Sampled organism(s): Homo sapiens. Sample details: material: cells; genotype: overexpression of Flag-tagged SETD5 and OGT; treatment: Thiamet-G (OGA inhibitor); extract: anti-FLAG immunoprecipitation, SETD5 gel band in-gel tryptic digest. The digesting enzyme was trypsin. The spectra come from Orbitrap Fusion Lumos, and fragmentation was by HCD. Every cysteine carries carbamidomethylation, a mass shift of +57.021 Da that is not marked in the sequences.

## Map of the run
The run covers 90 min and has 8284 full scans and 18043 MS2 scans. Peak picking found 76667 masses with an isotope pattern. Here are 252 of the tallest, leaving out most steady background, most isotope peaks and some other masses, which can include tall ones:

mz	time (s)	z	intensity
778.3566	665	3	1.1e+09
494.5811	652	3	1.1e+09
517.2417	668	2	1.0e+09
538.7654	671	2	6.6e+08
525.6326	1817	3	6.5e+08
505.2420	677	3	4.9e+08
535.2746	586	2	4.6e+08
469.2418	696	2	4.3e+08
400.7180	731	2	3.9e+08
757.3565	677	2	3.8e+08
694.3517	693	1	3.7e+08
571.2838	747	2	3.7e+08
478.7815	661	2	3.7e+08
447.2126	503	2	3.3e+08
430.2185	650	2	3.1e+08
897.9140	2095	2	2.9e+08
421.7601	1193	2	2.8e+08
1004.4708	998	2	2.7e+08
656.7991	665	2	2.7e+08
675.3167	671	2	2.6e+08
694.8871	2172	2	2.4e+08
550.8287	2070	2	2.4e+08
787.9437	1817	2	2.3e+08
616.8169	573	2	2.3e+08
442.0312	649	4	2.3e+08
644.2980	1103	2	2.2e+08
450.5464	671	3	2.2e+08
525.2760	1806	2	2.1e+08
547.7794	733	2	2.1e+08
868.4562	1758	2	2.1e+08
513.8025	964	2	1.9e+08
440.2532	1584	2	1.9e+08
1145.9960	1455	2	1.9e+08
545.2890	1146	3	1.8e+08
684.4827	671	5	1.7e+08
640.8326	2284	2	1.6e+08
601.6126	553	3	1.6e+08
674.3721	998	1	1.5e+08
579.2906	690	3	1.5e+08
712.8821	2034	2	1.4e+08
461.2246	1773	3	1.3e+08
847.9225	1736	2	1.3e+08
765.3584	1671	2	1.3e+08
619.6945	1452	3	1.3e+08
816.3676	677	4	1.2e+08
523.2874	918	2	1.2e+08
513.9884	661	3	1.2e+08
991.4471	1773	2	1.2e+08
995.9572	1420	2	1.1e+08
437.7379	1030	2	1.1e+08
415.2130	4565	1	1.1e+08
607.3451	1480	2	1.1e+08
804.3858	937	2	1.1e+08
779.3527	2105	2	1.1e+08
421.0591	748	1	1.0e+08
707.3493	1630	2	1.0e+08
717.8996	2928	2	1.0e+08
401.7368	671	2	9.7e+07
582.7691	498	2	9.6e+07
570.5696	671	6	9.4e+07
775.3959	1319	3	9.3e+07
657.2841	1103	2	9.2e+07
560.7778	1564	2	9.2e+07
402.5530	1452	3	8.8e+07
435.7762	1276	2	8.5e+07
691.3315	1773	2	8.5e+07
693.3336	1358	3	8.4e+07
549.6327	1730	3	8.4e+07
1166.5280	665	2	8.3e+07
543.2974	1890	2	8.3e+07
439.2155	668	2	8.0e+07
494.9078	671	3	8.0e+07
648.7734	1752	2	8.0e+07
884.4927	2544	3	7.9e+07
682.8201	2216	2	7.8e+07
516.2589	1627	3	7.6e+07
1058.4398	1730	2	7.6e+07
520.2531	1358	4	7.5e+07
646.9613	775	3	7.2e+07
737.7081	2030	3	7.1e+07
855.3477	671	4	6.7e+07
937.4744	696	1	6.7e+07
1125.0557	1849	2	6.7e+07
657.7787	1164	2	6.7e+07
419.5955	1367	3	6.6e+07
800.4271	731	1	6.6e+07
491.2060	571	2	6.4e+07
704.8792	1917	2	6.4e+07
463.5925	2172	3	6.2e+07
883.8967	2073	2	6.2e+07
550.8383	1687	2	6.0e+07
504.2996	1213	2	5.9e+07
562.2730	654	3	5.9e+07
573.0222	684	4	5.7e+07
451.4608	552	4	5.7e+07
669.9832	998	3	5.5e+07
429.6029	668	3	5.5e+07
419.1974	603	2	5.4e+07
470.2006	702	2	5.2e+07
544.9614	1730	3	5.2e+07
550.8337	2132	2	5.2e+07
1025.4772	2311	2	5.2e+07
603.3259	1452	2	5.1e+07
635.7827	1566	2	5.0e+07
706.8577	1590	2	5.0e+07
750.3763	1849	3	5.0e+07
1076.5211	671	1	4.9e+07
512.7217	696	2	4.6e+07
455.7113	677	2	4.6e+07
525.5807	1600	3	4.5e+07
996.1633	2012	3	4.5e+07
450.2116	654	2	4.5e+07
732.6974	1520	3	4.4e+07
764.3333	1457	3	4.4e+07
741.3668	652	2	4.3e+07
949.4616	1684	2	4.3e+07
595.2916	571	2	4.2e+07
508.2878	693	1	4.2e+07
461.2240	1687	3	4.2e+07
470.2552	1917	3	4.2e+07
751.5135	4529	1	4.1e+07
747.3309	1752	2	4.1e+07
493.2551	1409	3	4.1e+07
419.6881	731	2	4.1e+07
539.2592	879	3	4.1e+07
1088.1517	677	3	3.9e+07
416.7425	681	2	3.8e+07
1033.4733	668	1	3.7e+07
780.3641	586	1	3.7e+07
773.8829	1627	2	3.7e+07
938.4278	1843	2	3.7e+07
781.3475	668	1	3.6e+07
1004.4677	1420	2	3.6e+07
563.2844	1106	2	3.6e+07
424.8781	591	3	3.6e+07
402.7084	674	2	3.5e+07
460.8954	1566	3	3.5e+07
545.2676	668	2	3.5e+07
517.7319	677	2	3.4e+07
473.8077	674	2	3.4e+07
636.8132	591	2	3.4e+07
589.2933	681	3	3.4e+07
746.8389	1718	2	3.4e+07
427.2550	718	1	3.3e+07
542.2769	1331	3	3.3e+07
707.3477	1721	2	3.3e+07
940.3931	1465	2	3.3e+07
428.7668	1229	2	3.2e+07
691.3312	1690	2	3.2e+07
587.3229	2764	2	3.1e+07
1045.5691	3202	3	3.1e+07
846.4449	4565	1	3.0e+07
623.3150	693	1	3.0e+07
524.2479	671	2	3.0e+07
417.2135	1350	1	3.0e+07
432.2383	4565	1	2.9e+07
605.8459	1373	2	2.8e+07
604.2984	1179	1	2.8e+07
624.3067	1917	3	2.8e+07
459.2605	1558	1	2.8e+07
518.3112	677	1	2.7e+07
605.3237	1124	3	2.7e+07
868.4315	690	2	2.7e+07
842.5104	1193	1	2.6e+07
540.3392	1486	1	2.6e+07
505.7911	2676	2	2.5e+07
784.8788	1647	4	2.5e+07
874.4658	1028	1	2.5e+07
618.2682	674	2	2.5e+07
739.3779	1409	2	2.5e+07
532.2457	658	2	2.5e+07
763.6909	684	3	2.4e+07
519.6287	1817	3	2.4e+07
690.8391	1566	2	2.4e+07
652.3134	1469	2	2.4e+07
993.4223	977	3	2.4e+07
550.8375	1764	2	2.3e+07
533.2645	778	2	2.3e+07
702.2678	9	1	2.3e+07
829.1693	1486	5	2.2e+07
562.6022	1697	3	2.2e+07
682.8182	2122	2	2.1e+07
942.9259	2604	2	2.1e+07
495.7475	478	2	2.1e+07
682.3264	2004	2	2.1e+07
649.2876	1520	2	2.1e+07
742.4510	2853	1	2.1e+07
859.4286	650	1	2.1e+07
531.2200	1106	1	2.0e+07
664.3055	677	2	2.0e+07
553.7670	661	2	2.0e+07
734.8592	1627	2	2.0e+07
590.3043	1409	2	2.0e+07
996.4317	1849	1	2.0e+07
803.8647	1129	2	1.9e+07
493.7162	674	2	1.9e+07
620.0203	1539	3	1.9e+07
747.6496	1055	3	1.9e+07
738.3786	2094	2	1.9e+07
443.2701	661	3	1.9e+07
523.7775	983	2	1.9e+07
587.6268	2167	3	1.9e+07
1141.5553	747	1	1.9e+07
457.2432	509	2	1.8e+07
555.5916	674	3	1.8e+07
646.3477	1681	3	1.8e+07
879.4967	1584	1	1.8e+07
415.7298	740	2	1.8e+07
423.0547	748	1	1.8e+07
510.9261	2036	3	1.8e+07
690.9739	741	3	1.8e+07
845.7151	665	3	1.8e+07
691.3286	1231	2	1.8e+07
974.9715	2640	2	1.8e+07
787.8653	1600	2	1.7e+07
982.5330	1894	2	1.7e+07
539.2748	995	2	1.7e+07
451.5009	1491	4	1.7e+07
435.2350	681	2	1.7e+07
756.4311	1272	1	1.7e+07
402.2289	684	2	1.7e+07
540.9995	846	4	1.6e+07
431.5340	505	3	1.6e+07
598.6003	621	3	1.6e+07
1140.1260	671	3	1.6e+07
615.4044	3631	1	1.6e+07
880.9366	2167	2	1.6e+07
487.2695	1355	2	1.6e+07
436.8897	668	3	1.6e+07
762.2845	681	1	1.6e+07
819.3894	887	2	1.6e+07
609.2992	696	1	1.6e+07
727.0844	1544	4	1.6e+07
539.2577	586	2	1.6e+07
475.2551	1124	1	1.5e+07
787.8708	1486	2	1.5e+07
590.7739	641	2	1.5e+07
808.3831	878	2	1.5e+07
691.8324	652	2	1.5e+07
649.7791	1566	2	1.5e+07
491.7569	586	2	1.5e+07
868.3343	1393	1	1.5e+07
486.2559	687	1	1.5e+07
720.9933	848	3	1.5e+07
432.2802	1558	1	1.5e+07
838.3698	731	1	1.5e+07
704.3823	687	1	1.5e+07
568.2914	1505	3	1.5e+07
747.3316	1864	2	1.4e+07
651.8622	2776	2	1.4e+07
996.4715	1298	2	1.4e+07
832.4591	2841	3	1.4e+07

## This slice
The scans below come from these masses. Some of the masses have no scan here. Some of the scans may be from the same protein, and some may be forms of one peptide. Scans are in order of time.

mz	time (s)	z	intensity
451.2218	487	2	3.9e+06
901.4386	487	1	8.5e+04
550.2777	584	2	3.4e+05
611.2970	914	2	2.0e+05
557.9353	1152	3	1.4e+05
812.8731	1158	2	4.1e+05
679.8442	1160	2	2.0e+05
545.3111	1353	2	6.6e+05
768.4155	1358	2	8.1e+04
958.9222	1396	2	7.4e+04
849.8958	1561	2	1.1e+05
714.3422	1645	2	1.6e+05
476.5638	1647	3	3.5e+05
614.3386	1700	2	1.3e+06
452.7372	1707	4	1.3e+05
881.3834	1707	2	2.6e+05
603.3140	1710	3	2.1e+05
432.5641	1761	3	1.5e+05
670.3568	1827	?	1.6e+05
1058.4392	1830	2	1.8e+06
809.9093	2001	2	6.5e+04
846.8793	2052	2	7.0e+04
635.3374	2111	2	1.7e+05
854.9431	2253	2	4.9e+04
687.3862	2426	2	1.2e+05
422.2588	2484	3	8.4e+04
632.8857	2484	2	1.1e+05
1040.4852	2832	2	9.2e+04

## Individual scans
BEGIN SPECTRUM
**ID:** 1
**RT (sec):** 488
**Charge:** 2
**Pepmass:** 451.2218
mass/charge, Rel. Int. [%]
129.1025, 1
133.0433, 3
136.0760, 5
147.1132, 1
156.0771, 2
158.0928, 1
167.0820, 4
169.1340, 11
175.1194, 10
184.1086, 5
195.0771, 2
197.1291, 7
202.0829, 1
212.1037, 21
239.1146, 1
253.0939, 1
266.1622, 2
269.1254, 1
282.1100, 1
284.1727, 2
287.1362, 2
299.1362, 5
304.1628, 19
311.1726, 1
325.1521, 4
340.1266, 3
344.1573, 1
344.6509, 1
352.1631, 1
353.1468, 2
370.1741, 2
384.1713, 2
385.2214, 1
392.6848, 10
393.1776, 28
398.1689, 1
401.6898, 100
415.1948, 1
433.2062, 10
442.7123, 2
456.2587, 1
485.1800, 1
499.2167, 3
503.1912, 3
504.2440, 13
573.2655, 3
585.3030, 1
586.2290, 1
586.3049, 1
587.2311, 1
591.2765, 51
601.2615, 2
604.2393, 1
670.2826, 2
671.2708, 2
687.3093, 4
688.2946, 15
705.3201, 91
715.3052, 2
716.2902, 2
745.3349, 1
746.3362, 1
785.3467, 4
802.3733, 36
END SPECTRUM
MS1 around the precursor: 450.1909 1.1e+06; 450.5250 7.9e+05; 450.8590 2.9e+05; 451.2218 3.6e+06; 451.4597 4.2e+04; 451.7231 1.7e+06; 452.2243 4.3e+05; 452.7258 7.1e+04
Peptide matches: {"VPNSAEER": 0.99}
Matched peaks: 175.1194 = y1; 304.1628 = y2; 433.2062 = y3; 504.2440 = y4; 591.2765 = y5; 705.3201 = y6; 802.3733 = y7; 401.6898 = y7(2+); 197.1291 = b2; 311.1726 = b3; 158.0928 = y1-NH3; 287.1362 = y2-NH3; 415.1948 = y3-H2O; 573.2655 = y5-H2O; 687.3093 = y6-H2O; 688.2946 = y6-NH3; 344.1573 = y6-H2O(2+); 344.6509 = y6-NH3(2+); 785.3467 = y7-NH3; 392.6848 = y7-H2O(2+); 393.1776 = y7-NH3(2+); 169.1340 = a2; 442.7123 = parent-NH3(2+); 184.1086 = internal PN-CO; 202.0829 = internal NS; 212.1037 = internal PN; 299.1362 = internal PNS; 370.1741 = internal PNSA; 499.2167 = internal PNSAE

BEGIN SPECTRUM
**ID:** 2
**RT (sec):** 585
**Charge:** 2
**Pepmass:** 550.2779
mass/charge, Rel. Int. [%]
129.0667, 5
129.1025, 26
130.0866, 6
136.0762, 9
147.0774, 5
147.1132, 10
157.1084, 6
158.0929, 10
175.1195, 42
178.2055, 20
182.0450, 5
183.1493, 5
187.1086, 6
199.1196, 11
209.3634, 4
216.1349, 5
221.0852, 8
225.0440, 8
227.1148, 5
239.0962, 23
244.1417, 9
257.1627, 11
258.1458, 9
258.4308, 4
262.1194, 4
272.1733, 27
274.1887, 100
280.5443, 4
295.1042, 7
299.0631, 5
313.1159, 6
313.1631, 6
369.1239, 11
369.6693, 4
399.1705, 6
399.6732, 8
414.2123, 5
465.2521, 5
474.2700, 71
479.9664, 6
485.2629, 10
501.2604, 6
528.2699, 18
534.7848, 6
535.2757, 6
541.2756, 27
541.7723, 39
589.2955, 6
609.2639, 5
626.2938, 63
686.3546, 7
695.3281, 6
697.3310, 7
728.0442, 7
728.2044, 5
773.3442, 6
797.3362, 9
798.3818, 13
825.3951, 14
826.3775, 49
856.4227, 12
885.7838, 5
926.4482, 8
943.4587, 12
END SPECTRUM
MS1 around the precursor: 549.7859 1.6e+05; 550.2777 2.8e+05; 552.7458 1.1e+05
Peptide matches: {"QREPDADIR": 0.90}
Matched peaks: 175.1195 = y1; 474.2700 = y4; 589.2955 = y5; 686.3546 = y6; 414.2123 = b3; 626.2938 = b5; 697.3310 = b6; 157.1084 = y1-H2O; 158.0929 = y1-NH3; 609.2639 = b5-NH3; 541.2756 = parent-H2O(2+); 541.7723 = parent-NH3(2+)

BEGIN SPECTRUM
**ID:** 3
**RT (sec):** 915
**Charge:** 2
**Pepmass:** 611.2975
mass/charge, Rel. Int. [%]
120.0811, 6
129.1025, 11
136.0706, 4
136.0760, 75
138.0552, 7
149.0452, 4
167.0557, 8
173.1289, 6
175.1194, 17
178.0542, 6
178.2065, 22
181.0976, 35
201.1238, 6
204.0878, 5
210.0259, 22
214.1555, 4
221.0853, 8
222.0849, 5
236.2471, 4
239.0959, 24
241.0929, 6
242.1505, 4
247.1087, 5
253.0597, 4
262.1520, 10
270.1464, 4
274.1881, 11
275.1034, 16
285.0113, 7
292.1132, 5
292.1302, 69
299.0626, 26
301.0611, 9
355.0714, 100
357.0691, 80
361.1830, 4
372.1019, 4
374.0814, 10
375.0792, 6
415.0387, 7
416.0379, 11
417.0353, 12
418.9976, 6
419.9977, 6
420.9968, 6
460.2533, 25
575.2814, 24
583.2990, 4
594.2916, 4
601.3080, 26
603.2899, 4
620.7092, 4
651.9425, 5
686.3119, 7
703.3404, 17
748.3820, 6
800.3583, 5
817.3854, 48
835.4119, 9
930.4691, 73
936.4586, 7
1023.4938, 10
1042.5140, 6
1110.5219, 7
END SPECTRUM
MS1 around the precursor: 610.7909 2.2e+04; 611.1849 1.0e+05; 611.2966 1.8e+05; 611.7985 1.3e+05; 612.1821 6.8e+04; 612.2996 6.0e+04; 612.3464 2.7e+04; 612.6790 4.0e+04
Peptide matches: {"YQINQN(deam)GEVR": 0.99}
Matched peaks: 175.1194 = y1; 274.1881 = y2; 460.2533 = y4; 575.2814 = y5; 703.3404 = y6; 817.3854 = y7; 930.4691 = y8; 292.1302 = b2; 686.3119 = y6-NH3; 800.3583 = y7-NH3; 275.1034 = b2-NH3; 136.0760 = Imm-Y

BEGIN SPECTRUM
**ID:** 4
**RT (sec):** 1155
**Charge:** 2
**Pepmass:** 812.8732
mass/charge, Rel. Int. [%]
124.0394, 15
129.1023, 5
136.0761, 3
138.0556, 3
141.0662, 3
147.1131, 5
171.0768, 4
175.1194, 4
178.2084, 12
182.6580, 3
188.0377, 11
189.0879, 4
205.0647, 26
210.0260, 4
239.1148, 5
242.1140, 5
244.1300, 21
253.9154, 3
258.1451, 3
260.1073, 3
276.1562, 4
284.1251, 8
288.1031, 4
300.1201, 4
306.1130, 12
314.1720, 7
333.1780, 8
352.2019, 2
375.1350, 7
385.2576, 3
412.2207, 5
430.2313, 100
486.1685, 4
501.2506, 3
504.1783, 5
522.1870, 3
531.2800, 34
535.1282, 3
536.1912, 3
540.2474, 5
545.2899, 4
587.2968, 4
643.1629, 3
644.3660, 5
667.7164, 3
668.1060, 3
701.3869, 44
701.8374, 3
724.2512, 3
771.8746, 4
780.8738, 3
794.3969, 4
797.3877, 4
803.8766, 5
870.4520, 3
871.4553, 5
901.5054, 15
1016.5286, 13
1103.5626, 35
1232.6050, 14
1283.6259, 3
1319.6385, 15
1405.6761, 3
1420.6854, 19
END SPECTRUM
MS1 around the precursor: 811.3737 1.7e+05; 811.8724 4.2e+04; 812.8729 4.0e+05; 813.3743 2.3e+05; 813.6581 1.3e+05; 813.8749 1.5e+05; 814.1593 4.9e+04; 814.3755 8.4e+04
Peptide matches: {"GM(ox)TSESDSIGLTPGEK": 0.99}
Matched peaks: 147.1131 = y1; 276.1562 = y2; 333.1780 = y3; 430.2313 = y4; 531.2800 = y5; 644.3660 = y6; 701.3869 = y7; 901.5054 = y9; 1016.5286 = y10; 1103.5626 = y11; 1232.6050 = y12; 1319.6385 = y13; 1420.6854 = y14; 205.0647 = b2; 306.1130 = b3; 522.1870 = b5; 724.2512 = b7; 129.1023 = y1-H2O; 258.1451 = y2-H2O; 412.2207 = y4-H2O; 701.8374 = y14-H2O(2+); 141.0662 = b2-CH4SO; 242.1140 = b3-CH4SO; 288.1031 = b3-H2O; 375.1350 = b4-H2O; 504.1783 = b5-H2O; 780.8738 = parent-CH4SO(2+); 803.8766 = parent-H2O(2+); 171.0768 = internal TS-H2O; 189.0879 = internal TS; 284.1251 = internal PGE

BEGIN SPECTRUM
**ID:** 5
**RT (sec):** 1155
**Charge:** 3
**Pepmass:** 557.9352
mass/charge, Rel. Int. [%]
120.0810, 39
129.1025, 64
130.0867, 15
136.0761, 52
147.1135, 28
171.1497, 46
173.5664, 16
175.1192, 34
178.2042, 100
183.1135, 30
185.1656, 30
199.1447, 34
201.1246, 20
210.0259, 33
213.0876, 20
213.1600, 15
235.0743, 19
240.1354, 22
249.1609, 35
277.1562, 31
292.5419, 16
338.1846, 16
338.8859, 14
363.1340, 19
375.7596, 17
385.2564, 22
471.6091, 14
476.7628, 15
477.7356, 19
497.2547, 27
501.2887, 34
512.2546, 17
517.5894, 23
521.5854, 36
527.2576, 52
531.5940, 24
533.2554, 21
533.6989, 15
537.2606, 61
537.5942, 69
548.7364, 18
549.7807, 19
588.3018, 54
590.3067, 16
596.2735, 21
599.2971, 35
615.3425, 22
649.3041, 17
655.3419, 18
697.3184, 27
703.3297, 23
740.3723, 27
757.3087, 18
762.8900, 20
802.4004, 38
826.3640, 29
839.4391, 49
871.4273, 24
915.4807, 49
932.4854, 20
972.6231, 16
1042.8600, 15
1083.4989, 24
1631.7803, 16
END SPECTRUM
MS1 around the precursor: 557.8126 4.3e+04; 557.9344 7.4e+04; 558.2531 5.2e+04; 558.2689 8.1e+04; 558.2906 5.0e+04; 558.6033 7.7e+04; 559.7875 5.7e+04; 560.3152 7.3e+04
Peptide matches: {"M(ox)SQLIEKETEEYR": 0.99}
Matched peaks: 175.1192 = y1; 338.1846 = y2; 596.2735 = y4; 697.3184 = y5; 826.3640 = y6; 477.7356 = y7(2+); 1083.4989 = y8; 655.3419 = y10(2+); 762.8900 = y12(2+); 235.0743 = b2; 363.1340 = b3; 533.2554 = y8-H2O(2+); 136.0761 = Imm-Y

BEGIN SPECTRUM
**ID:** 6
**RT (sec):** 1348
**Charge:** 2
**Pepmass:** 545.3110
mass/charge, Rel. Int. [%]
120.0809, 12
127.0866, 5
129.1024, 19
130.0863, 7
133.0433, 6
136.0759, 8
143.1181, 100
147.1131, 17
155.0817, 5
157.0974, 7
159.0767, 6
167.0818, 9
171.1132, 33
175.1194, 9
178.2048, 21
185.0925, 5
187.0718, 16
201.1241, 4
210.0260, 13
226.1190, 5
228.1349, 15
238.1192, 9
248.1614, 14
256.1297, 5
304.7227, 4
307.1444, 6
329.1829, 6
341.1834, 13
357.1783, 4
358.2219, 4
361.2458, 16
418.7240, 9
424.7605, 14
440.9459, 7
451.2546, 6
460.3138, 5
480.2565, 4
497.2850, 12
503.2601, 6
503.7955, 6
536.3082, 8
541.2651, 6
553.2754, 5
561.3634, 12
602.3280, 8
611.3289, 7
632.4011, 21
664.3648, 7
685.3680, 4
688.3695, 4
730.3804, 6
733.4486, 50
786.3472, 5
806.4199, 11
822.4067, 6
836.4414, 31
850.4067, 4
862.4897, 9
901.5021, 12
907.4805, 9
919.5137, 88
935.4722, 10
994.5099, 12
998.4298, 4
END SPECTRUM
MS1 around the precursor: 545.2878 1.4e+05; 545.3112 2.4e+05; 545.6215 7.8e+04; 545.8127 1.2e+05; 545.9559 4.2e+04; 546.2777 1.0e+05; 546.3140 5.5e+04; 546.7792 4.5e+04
Peptide matches: {"GLGETATVLTK": 0.99}
Matched peaks: 147.1131 = y1; 248.1614 = y2; 361.2458 = y3; 460.3138 = y4; 561.3634 = y5; 632.4011 = y6; 733.4486 = y7; 862.4897 = y8; 919.5137 = y9; 171.1132 = b2; 228.1349 = b3; 357.1783 = b4; 129.1024 = y1-H2O; 130.0863 = y1-NH3; 358.2219 = y7-H2O(2+); 901.5021 = y9-H2O; 451.2546 = y9-H2O(2+); 143.1181 = a2; 329.1829 = a4; 536.3082 = parent-H2O(2+); 159.0767 = internal GE-CO; 187.0718 = internal GE; 201.1241 = internal TV

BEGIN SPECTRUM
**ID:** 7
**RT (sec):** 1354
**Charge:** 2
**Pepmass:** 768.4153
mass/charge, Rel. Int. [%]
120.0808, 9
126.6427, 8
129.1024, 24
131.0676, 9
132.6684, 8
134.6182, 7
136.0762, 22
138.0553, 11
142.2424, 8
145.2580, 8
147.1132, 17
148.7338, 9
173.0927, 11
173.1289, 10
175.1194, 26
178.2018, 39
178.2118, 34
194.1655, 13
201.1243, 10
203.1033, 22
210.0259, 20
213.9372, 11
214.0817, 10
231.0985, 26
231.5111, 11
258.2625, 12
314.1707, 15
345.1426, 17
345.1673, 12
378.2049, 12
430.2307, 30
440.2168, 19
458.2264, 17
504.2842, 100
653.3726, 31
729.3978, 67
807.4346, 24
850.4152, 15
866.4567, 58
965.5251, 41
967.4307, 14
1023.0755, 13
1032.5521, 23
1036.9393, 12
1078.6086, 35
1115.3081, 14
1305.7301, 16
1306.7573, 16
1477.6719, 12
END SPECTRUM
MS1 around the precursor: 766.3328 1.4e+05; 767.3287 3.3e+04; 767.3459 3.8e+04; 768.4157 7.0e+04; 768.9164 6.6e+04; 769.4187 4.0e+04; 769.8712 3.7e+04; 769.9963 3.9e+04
Peptide matches: {"TEGGILVHPQPPYK": 0.99}
Matched peaks: 147.1132 = y1; 504.2842 = y4; 729.3978 = y6; 866.4567 = y7; 965.5251 = y8; 1078.6086 = y9; 1305.7301 = y12; 653.3726 = y12(2+); 231.0985 = b2; 345.1426 = b4; 458.2264 = b5; 807.4346 = b8; 1032.5521 = b10; 129.1024 = y1-H2O; 440.2168 = b5-H2O; 203.1033 = a2; 430.2307 = a5; 136.0762 = Imm-Y

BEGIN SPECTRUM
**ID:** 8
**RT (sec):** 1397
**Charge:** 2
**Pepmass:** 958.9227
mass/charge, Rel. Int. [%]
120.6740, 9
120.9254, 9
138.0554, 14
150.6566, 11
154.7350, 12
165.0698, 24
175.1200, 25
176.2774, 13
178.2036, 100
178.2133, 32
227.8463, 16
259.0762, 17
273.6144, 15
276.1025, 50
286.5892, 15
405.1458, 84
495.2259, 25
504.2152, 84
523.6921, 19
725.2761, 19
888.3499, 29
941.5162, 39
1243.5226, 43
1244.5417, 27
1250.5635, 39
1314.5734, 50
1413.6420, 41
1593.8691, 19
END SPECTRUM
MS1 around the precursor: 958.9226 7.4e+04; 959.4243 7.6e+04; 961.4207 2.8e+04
Peptide matches: {"M(ox)QEVVANLQYDDGSGM(ox)K": 0.99}
Matched peaks: 495.2259 = y5; 725.2761 = y7; 888.3499 = y8; 1243.5226 = y11; 1314.5734 = y12; 1413.6420 = y13; 276.1025 = b2; 405.1458 = b3; 504.2152 = b4; 1250.5635 = y12-CH4SO; 259.0762 = b2-NH3

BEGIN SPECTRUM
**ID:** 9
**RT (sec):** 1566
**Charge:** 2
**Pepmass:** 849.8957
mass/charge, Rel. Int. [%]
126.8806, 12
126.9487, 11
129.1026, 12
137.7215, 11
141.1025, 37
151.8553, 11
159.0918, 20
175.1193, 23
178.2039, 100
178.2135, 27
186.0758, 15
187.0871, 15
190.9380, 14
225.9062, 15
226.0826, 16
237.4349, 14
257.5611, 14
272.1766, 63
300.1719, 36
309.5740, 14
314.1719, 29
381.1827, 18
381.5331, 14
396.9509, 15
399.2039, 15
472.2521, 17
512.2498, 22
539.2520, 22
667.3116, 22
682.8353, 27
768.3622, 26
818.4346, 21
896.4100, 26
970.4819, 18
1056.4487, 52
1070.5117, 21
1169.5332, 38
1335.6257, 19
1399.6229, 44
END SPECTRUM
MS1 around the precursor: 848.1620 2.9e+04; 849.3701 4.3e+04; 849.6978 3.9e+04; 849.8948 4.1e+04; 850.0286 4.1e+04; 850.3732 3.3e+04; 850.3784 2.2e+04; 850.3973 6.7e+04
Peptide matches: {"LWTELCQTQSAM(ox)SK": 0.99}
Matched peaks: 381.1827 = y3; 539.2520 = y5; 667.3116 = y6; 768.3622 = y7; 896.4100 = y8; 1056.4487 = y9; 1169.5332 = y10; 1399.6229 = y12; 300.1719 = b2; 129.1026 = y1-H2O; 1335.6257 = y12-CH4SO; 512.2498 = b4-H2O; 272.1766 = a2; 159.0918 = Imm-W

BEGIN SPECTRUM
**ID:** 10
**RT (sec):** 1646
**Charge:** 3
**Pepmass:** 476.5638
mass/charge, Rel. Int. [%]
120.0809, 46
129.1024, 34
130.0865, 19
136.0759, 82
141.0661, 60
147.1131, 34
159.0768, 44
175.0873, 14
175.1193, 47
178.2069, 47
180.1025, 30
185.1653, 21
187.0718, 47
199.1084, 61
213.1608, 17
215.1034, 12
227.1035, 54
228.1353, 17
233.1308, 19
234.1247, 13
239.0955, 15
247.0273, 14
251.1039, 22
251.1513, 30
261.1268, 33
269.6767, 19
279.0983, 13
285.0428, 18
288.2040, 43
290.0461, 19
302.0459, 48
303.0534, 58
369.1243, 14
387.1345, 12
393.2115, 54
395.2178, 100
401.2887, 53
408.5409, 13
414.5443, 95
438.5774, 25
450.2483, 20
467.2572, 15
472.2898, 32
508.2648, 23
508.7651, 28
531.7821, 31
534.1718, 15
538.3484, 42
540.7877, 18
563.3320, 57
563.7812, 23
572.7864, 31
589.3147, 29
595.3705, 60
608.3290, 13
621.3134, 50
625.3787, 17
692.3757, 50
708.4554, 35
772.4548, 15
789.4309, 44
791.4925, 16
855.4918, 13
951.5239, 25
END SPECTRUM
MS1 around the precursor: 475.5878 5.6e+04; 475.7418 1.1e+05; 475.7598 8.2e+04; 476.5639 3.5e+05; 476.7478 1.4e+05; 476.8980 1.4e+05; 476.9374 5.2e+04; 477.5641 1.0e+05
Peptide matches: {"ADPECM(ox)LGHLLR": 0.99}
Matched peaks: 175.1193 = y1; 288.2040 = y2; 401.2887 = y3; 538.3484 = y4; 269.6767 = y4(2+); 595.3705 = y5; 708.4554 = y6; 855.4918 = y7; 508.2648 = y8(2+); 572.7864 = y9(2+); 621.3134 = y10(2+); 414.5443 = y10(3+); 187.0718 = b2; 791.4925 = y7-CH4SO; 951.5239 = y8-CH4SO; 540.7877 = y9-CH4SO(2+); 563.7812 = y9-H2O(2+); 589.3147 = y10-CH4SO(2+); 159.0768 = a2; 369.1243 = internal PEC-H2O; 387.1345 = internal PEC; 534.1718 = internal PECM(ox); 508.7651 = y8(2+)+i

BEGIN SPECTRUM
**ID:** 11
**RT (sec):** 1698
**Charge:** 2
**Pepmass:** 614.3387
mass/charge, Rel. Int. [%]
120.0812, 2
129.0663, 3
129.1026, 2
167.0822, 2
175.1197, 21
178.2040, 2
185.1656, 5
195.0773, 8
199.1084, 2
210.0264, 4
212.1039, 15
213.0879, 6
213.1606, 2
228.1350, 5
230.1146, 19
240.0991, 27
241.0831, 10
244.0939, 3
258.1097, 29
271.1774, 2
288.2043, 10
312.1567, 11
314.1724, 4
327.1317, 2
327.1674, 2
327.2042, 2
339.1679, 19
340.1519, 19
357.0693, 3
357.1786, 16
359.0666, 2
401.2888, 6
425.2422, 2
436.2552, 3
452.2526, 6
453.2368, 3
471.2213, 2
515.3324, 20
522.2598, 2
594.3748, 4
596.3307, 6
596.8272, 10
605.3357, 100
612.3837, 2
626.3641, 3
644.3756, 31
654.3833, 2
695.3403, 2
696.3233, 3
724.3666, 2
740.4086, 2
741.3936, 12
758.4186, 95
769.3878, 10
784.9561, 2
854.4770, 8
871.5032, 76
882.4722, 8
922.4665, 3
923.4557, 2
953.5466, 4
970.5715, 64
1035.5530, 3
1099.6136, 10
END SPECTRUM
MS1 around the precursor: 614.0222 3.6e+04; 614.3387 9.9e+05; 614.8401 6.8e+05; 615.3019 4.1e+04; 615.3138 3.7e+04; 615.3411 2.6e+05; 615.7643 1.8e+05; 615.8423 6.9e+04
Peptide matches: {"QEVLNENLLR": 0.99}
Matched peaks: 175.1197 = y1; 288.2043 = y2; 401.2888 = y3; 515.3324 = y4; 644.3756 = y5; 758.4186 = y6; 871.5032 = y7; 436.2552 = y7(2+); 970.5715 = y8; 1099.6136 = y9; 258.1097 = b2; 357.1786 = b3; 271.1774 = y2-NH3; 626.3641 = y5-H2O; 740.4086 = y6-H2O; 741.3936 = y6-NH3; 854.4770 = y7-NH3; 953.5466 = y8-NH3; 240.0991 = b2-H2O; 241.0831 = b2-NH3; 339.1679 = b3-H2O; 340.1519 = b3-NH3; 452.2526 = b4-H2O; 453.2368 = b4-NH3; 695.3403 = b6-H2O; 696.3233 = b6-NH3; 922.4665 = b8-H2O; 923.4557 = b8-NH3; 1035.5530 = b9-H2O; 230.1146 = a2; 605.3357 = parent-H2O(2+); 185.1656 = internal VL-CO; 213.1606 = internal VL; 228.1350 = internal LN; 244.0939 = internal NE; 327.2042 = internal VLN; 471.2213 = internal LNEN

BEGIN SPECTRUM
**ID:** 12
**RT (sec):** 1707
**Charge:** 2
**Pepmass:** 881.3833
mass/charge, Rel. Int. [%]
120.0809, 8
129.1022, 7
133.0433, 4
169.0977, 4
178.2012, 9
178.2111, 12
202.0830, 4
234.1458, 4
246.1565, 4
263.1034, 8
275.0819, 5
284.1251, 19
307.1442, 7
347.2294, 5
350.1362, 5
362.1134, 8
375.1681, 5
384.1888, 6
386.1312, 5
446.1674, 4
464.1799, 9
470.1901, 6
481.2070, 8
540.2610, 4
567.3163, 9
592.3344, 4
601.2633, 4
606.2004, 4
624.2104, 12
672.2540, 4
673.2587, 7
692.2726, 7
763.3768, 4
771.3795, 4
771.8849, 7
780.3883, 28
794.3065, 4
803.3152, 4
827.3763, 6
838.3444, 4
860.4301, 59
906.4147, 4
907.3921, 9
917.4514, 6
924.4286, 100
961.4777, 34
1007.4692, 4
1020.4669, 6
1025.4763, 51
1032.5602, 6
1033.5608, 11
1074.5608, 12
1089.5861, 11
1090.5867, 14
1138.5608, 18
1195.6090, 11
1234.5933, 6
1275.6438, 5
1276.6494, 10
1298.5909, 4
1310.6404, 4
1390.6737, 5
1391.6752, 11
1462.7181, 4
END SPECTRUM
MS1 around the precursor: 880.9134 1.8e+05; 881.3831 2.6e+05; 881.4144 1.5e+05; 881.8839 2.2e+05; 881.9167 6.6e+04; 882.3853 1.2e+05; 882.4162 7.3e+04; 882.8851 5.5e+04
Peptide matches: {"FDSNCITPGTEFM(ox)AR": 0.99}
Matched peaks: 246.1565 = y2; 540.2610 = y4; 827.3763 = y7; 924.4286 = y8; 1025.4763 = y9; 1138.5608 = y10; 1298.5909 = y11; 263.1034 = b2; 350.1362 = b3; 464.1799 = b4; 624.2104 = b5; 838.3444 = b7; 763.3768 = y7-CH4SO; 860.4301 = y8-CH4SO; 906.4147 = y8-H2O; 961.4777 = y9-CH4SO; 1007.4692 = y9-H2O; 1074.5608 = y10-CH4SO; 1234.5933 = y11-CH4SO; 446.1674 = b4-H2O; 606.2004 = b5-H2O; 362.1134 = internal SNC; 375.1681 = internal CIT; 120.0809 = Imm-F; 133.0433 = Imm-C(cam)

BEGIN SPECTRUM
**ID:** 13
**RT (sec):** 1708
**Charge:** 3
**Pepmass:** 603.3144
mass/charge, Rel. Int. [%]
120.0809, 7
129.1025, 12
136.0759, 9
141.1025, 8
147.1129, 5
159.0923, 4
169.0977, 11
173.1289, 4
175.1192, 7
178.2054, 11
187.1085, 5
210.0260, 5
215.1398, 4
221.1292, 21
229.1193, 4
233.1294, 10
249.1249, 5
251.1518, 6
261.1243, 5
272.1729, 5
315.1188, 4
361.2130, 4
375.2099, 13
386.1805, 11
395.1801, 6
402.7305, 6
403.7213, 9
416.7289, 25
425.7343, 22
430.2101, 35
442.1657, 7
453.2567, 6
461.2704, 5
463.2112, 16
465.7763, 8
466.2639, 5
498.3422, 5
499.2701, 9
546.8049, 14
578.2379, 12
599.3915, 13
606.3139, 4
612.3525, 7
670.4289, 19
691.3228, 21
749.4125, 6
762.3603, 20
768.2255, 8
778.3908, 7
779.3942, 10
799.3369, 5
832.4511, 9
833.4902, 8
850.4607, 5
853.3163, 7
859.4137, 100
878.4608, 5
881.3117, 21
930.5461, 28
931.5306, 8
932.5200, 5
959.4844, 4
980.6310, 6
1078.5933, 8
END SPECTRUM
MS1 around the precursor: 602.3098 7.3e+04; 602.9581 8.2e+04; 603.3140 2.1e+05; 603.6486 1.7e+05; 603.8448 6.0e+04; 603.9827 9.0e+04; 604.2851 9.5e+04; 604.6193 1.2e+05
Peptide matches: {"TFHLLHTVPALDQCR": 0.99}
Matched peaks: 175.1192 = y1; 463.2112 = y3; 578.2379 = y4; 691.3228 = y5; 762.3603 = y6; 859.4137 = y7; 430.2101 = y7(2+); 249.1249 = b2; 386.1805 = b3; 499.2701 = b4; 612.3525 = b5; 749.4125 = b6; 375.2099 = b6(2+); 850.4607 = b7; 425.7343 = b7(2+); 832.4511 = b7-H2O; 416.7289 = b7-H2O(2+); 466.2639 = b8-H2O(2+); 221.1292 = a2; 141.1025 = internal PA-CO; 169.0977 = internal PA; 229.1193 = internal LD; 251.1518 = internal HL; 120.0809 = Imm-F

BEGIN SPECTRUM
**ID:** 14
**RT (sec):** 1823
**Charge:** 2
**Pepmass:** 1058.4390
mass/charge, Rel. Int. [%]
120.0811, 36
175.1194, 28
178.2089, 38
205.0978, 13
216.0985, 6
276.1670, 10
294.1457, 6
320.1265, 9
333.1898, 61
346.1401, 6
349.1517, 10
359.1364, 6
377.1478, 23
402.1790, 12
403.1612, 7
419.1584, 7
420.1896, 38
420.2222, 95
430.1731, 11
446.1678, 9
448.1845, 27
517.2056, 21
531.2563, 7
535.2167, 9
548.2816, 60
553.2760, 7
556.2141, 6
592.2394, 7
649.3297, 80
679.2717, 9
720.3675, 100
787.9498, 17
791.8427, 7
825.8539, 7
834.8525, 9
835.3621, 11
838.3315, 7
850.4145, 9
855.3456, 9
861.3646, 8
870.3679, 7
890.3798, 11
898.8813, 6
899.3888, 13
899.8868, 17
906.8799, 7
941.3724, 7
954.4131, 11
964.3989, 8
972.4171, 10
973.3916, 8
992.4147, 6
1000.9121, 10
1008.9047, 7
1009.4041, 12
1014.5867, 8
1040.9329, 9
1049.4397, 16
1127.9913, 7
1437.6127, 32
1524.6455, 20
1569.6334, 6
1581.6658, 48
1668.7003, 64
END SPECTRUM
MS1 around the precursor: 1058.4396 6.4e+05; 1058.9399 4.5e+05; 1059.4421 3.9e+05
Peptide matches: unassigned

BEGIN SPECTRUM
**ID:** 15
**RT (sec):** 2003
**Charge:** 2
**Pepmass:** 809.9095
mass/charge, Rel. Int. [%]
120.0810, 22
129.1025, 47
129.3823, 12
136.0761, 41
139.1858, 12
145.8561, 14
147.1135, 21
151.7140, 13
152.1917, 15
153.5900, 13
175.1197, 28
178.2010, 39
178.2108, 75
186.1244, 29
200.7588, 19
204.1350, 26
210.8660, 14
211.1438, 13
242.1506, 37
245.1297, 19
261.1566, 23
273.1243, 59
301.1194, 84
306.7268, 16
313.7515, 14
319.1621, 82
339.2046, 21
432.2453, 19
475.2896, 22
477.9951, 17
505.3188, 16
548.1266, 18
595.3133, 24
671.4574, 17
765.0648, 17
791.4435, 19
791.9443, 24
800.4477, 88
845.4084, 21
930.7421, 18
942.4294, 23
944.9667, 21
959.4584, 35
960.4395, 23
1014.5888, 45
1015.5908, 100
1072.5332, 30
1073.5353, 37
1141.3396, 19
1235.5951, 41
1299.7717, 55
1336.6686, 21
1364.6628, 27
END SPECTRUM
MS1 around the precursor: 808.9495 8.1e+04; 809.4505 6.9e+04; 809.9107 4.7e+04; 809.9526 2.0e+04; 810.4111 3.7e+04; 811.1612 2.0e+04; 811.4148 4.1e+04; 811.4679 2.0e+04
Peptide matches: {"AAIQYINSYYIN(deam)GK": 0.99}
Matched peaks: 147.1135 = y1; 204.1350 = y2; 319.1621 = y3; 432.2453 = y4; 595.3133 = y5; 845.4084 = y7; 959.4584 = y8; 1072.5332 = y9; 1235.5951 = y10; 129.1025 = y1-H2O; 186.1244 = y2-H2O; 942.4294 = y8-NH3; 136.0761 = Imm-Y; 1073.5353 = y9+i

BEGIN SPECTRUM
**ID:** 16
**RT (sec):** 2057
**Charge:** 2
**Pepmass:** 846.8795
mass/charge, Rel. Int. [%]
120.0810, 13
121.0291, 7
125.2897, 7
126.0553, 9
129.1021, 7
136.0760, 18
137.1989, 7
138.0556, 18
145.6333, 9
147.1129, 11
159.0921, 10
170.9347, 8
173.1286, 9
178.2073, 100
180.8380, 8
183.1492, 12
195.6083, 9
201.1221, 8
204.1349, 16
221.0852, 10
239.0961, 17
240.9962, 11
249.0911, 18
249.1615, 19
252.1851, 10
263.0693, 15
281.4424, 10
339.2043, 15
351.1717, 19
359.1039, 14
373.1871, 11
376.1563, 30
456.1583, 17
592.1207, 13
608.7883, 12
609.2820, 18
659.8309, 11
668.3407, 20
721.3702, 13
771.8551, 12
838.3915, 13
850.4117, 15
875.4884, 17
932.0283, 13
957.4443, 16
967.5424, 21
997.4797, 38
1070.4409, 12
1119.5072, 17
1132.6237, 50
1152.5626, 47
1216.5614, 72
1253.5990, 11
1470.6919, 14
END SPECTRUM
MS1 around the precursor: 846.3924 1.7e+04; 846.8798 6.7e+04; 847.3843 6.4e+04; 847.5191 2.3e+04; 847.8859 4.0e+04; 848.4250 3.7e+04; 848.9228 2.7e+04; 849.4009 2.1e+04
Peptide matches: {"LDM(ox)TPYTEDFLM(ox)GK": 0.90}
Matched peaks: 147.1129 = y1; 204.1349 = y2; 351.1717 = y3; 1119.5072 = y9; 1216.5614 = y10; 608.7883 = y10(2+); 376.1563 = b3; 129.1021 = y1-H2O; 1152.5626 = y10-CH4SO; 201.1221 = a2; 120.0810 = Imm-F; 136.0760 = Imm-Y

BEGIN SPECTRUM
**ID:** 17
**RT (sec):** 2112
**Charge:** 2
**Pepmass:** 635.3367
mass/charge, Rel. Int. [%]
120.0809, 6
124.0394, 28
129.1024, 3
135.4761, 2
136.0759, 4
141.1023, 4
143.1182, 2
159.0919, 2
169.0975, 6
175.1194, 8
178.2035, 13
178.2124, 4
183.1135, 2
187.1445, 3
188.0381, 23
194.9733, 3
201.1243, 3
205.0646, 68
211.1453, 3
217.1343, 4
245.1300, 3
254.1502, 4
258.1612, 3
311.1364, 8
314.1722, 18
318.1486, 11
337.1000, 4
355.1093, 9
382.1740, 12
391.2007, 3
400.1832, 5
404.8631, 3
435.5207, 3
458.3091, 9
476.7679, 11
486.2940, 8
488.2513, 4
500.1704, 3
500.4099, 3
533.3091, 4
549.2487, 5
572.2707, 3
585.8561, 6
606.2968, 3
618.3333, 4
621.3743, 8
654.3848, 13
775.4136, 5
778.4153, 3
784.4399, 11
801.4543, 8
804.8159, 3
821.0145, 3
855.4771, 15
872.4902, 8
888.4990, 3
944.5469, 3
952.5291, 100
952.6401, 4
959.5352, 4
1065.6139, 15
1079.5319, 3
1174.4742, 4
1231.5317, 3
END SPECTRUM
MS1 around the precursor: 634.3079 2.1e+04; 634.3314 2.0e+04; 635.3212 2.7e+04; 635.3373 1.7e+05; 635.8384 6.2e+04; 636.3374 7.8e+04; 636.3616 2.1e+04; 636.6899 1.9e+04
Peptide matches: {"GM(ox)LPAYYGILR": 0.99}
Matched peaks: 175.1194 = y1; 458.3091 = y4; 621.3743 = y5; 784.4399 = y6; 855.4771 = y7; 952.5291 = y8; 476.7679 = y8(2+); 1065.6139 = y9; 533.3091 = y9(2+); 205.0646 = b2; 318.1486 = b3; 254.1502 = b3-CH4SO; 141.1023 = internal PA-CO; 169.0975 = internal PA; 211.1453 = internal LP; 136.0759 = Imm-Y

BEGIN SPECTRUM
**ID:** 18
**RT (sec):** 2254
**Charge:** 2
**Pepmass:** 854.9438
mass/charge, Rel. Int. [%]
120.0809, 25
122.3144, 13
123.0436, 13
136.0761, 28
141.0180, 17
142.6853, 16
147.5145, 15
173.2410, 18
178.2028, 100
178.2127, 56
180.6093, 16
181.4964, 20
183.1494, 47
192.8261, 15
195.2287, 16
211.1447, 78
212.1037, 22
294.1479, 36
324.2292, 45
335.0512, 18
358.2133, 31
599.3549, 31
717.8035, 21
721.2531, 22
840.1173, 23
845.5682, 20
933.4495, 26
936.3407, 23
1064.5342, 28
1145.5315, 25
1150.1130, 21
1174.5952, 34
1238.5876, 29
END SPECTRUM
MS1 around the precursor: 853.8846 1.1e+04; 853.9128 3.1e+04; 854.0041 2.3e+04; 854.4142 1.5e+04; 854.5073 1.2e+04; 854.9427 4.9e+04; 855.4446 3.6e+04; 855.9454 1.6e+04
Peptide matches: {"LPLFSSCQIQQLM(ox)K": 0.99}
Matched peaks: 294.1479 = y2; 1064.5342 = y8; 1238.5876 = y10; 211.1447 = b2; 324.2292 = b3; 933.4495 = b8; 1174.5952 = b10; 599.3549 = y5-CH4SO; 183.1494 = a2; 358.2133 = internal PLF; 120.0809 = Imm-F

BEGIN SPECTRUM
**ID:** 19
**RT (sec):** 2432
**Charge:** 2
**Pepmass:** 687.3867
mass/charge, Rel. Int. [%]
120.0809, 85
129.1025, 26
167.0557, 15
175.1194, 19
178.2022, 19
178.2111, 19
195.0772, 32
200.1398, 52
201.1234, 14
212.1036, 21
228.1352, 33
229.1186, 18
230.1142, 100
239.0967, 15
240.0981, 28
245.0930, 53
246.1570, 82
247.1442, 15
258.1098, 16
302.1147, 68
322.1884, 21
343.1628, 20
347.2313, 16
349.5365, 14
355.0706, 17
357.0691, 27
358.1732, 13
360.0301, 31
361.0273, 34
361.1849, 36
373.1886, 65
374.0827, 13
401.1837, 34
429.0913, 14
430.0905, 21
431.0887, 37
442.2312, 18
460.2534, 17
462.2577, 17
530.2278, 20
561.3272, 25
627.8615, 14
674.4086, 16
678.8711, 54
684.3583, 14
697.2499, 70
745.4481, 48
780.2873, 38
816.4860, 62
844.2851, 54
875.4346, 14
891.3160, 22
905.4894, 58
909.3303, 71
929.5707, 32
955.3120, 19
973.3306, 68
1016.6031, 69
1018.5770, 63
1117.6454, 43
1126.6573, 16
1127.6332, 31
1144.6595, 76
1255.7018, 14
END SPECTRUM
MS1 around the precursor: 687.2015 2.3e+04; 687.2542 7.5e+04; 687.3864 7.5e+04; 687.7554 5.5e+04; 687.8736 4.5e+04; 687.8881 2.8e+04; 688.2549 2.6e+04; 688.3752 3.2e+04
Peptide matches: {"TQQSLAAIVDSLK": 0.99}
Matched peaks: 347.2313 = y3; 462.2577 = y4; 561.3272 = y5; 674.4086 = y6; 745.4481 = y7; 816.4860 = y8; 929.5707 = y9; 1016.6031 = y10; 1144.6595 = y11; 230.1142 = b2; 358.1732 = b3; 129.1025 = y1-H2O; 1126.6573 = y11-H2O; 1127.6332 = y11-NH3; 1255.7018 = y12-NH3; 627.8615 = y12-H2O(2+); 212.1036 = b2-H2O; 678.8711 = parent-NH3(2+)

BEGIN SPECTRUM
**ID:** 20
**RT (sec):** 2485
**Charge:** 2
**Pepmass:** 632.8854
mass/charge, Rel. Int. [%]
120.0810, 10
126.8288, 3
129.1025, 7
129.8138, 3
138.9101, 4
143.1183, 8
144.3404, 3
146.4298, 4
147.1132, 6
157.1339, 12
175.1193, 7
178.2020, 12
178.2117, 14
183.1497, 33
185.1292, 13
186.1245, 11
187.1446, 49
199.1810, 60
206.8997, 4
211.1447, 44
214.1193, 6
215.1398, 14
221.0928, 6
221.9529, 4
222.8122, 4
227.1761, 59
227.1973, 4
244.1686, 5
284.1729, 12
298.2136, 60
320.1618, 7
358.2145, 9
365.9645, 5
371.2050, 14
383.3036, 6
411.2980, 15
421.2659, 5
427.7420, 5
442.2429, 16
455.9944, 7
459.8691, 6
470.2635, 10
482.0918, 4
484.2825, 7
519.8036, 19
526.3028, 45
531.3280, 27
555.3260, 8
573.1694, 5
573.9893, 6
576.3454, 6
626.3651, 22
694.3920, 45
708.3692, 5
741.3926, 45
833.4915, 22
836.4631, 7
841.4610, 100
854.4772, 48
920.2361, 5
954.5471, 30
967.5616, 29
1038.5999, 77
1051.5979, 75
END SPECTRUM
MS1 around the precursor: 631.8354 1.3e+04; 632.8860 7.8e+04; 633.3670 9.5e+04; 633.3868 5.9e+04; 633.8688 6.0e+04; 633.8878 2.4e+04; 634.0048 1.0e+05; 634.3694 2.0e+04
Peptide matches: {"LLALLDALASHK": 0.99}
Matched peaks: 147.1132 = y1; 284.1729 = y2; 371.2050 = y3; 442.2429 = y4; 555.3260 = y5; 626.3651 = y6; 741.3926 = y7; 854.4772 = y8; 427.7420 = y8(2+); 967.5616 = y9; 484.2825 = y9(2+); 1038.5999 = y10; 519.8036 = y10(2+); 576.3454 = y11(2+); 227.1761 = b2; 298.2136 = b3; 411.2980 = b4; 129.1025 = y1-H2O; 836.4631 = y8-H2O; 199.1810 = a2; 383.3036 = a4; 157.1339 = internal LA-CO; 185.1292 = internal LA
Likely co-fragmented peptide: TLPLFYGSIVR (2+, m/z 633.37): 175.1193 = y1; 215.1398 = b2; 531.3280 = y5; 694.3920 = y6; 841.4610 = y7; 954.5471 = y8; 1051.5979 = y9

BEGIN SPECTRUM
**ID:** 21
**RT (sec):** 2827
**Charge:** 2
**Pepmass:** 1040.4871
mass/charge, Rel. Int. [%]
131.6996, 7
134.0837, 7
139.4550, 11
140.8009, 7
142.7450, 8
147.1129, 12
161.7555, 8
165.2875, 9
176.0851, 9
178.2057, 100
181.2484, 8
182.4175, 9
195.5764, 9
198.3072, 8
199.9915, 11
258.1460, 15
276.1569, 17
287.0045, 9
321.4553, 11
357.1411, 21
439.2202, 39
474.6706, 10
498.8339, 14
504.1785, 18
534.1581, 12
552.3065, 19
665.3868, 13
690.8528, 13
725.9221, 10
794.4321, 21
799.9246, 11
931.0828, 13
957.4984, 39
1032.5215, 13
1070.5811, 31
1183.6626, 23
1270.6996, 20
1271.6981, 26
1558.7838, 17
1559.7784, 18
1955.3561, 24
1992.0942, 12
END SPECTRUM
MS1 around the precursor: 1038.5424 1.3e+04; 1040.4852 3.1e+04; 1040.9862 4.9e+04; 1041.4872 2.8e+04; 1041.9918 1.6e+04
Peptide matches: {"ESSAM(ox)CQSLLYELLYEK": 0.99}
Matched peaks: 147.1129 = y1; 276.1569 = y2; 439.2202 = y3; 552.3065 = y4; 665.3868 = y5; 794.4321 = y6; 957.4984 = y7; 1070.5811 = y8; 1183.6626 = y9; 1270.6996 = y10; 1558.7838 = y12; 258.1460 = y2-H2O; 357.1411 = b4-H2O; 504.1785 = b5-H2O; 1271.6981 = y10+i; 1559.7784 = y12+i

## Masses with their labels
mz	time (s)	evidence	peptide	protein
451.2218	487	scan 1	VPNSAEER	CSN1S1 of Bos taurus, a contaminant
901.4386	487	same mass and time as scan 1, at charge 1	VPNSAEER	CSN1S1 of Bos taurus, a contaminant
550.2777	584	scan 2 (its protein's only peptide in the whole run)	QREPDADIR	HGH1 (rests on one peptide)
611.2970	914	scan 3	YQINQN(deam)GEVR	XRN1
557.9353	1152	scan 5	M(ox)SQLIEKETEEYR	DCAF1
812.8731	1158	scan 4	GM(ox)TSESDSIGLTPGEK	MSH6
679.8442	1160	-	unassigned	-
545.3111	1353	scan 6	GLGETATVLTK	DCAF1
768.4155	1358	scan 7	TEGGILVHPQPPYK	DCAF1
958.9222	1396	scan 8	M(ox)QEVVANLQYDDGSGM(ox)K	DDB1
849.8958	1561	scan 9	LWTELCQTQSAM(ox)SK	USP34
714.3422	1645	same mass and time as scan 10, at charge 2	ADPECM(ox)LGHLLR	DCAF1
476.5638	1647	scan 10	ADPECM(ox)LGHLLR	DCAF1
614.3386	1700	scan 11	QEVLNENLLR	CSN1S1 of Bos taurus, a contaminant
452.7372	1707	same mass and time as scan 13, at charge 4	TFHLLHTVPALDQCR	DCAF1
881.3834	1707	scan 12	FDSNCITPGTEFM(ox)AR	XRN1
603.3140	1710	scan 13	TFHLLHTVPALDQCR	DCAF1
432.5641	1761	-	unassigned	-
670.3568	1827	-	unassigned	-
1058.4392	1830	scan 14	unassigned	-
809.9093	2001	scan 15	AAIQYINSYYIN(deam)GK	USP34
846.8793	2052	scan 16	LDM(ox)TPYTEDFLM(ox)GK	USP34
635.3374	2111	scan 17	GM(ox)LPAYYGILR	USP34
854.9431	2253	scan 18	LPLFSSCQIQQLM(ox)K	DCAF1
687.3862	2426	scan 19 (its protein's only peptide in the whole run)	TQQSLAAIVDSLK	ANKRD12 (rests on one peptide)
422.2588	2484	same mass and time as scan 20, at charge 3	LLALLDALASHK	VIRMA
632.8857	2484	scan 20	LLALLDALASHK	VIRMA
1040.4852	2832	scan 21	ESSAM(ox)CQSLLYELLYEK	OTUD4

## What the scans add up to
- Scans 1 and 11: 2 peptides of Alpha-S1-casein (CSN1S1, P02662, Bos taurus), a common contaminant. These scans cover residues 28-37 and 127-134 of its 214 residues.
- Scans 3 and 12: 2 peptides of 5'-3' exoribonuclease 1 (XRN1, Q8IZH2). These scans cover residues 128-142 and 806-815 of its 1706 residues.
- Scans 5, 6, 7, 10, 13 and 18: 6 peptides of DDB1- and CUL4-associated factor 1 (DCAF1, Q9Y4B6). These scans cover residues 38-50, 65-76, 546-559, 778-791, 862-872 and 1284-1298 of its 1507 residues.
- Scans 9, 15, 16 and 17: 4 peptides of Ubiquitin carboxyl-terminal hydrolase 34 (USP34, Q70CQ2). These scans cover residues 1116-1129, 2113-2126, 2849-2859 and 3188-3201 of its 3546 residues.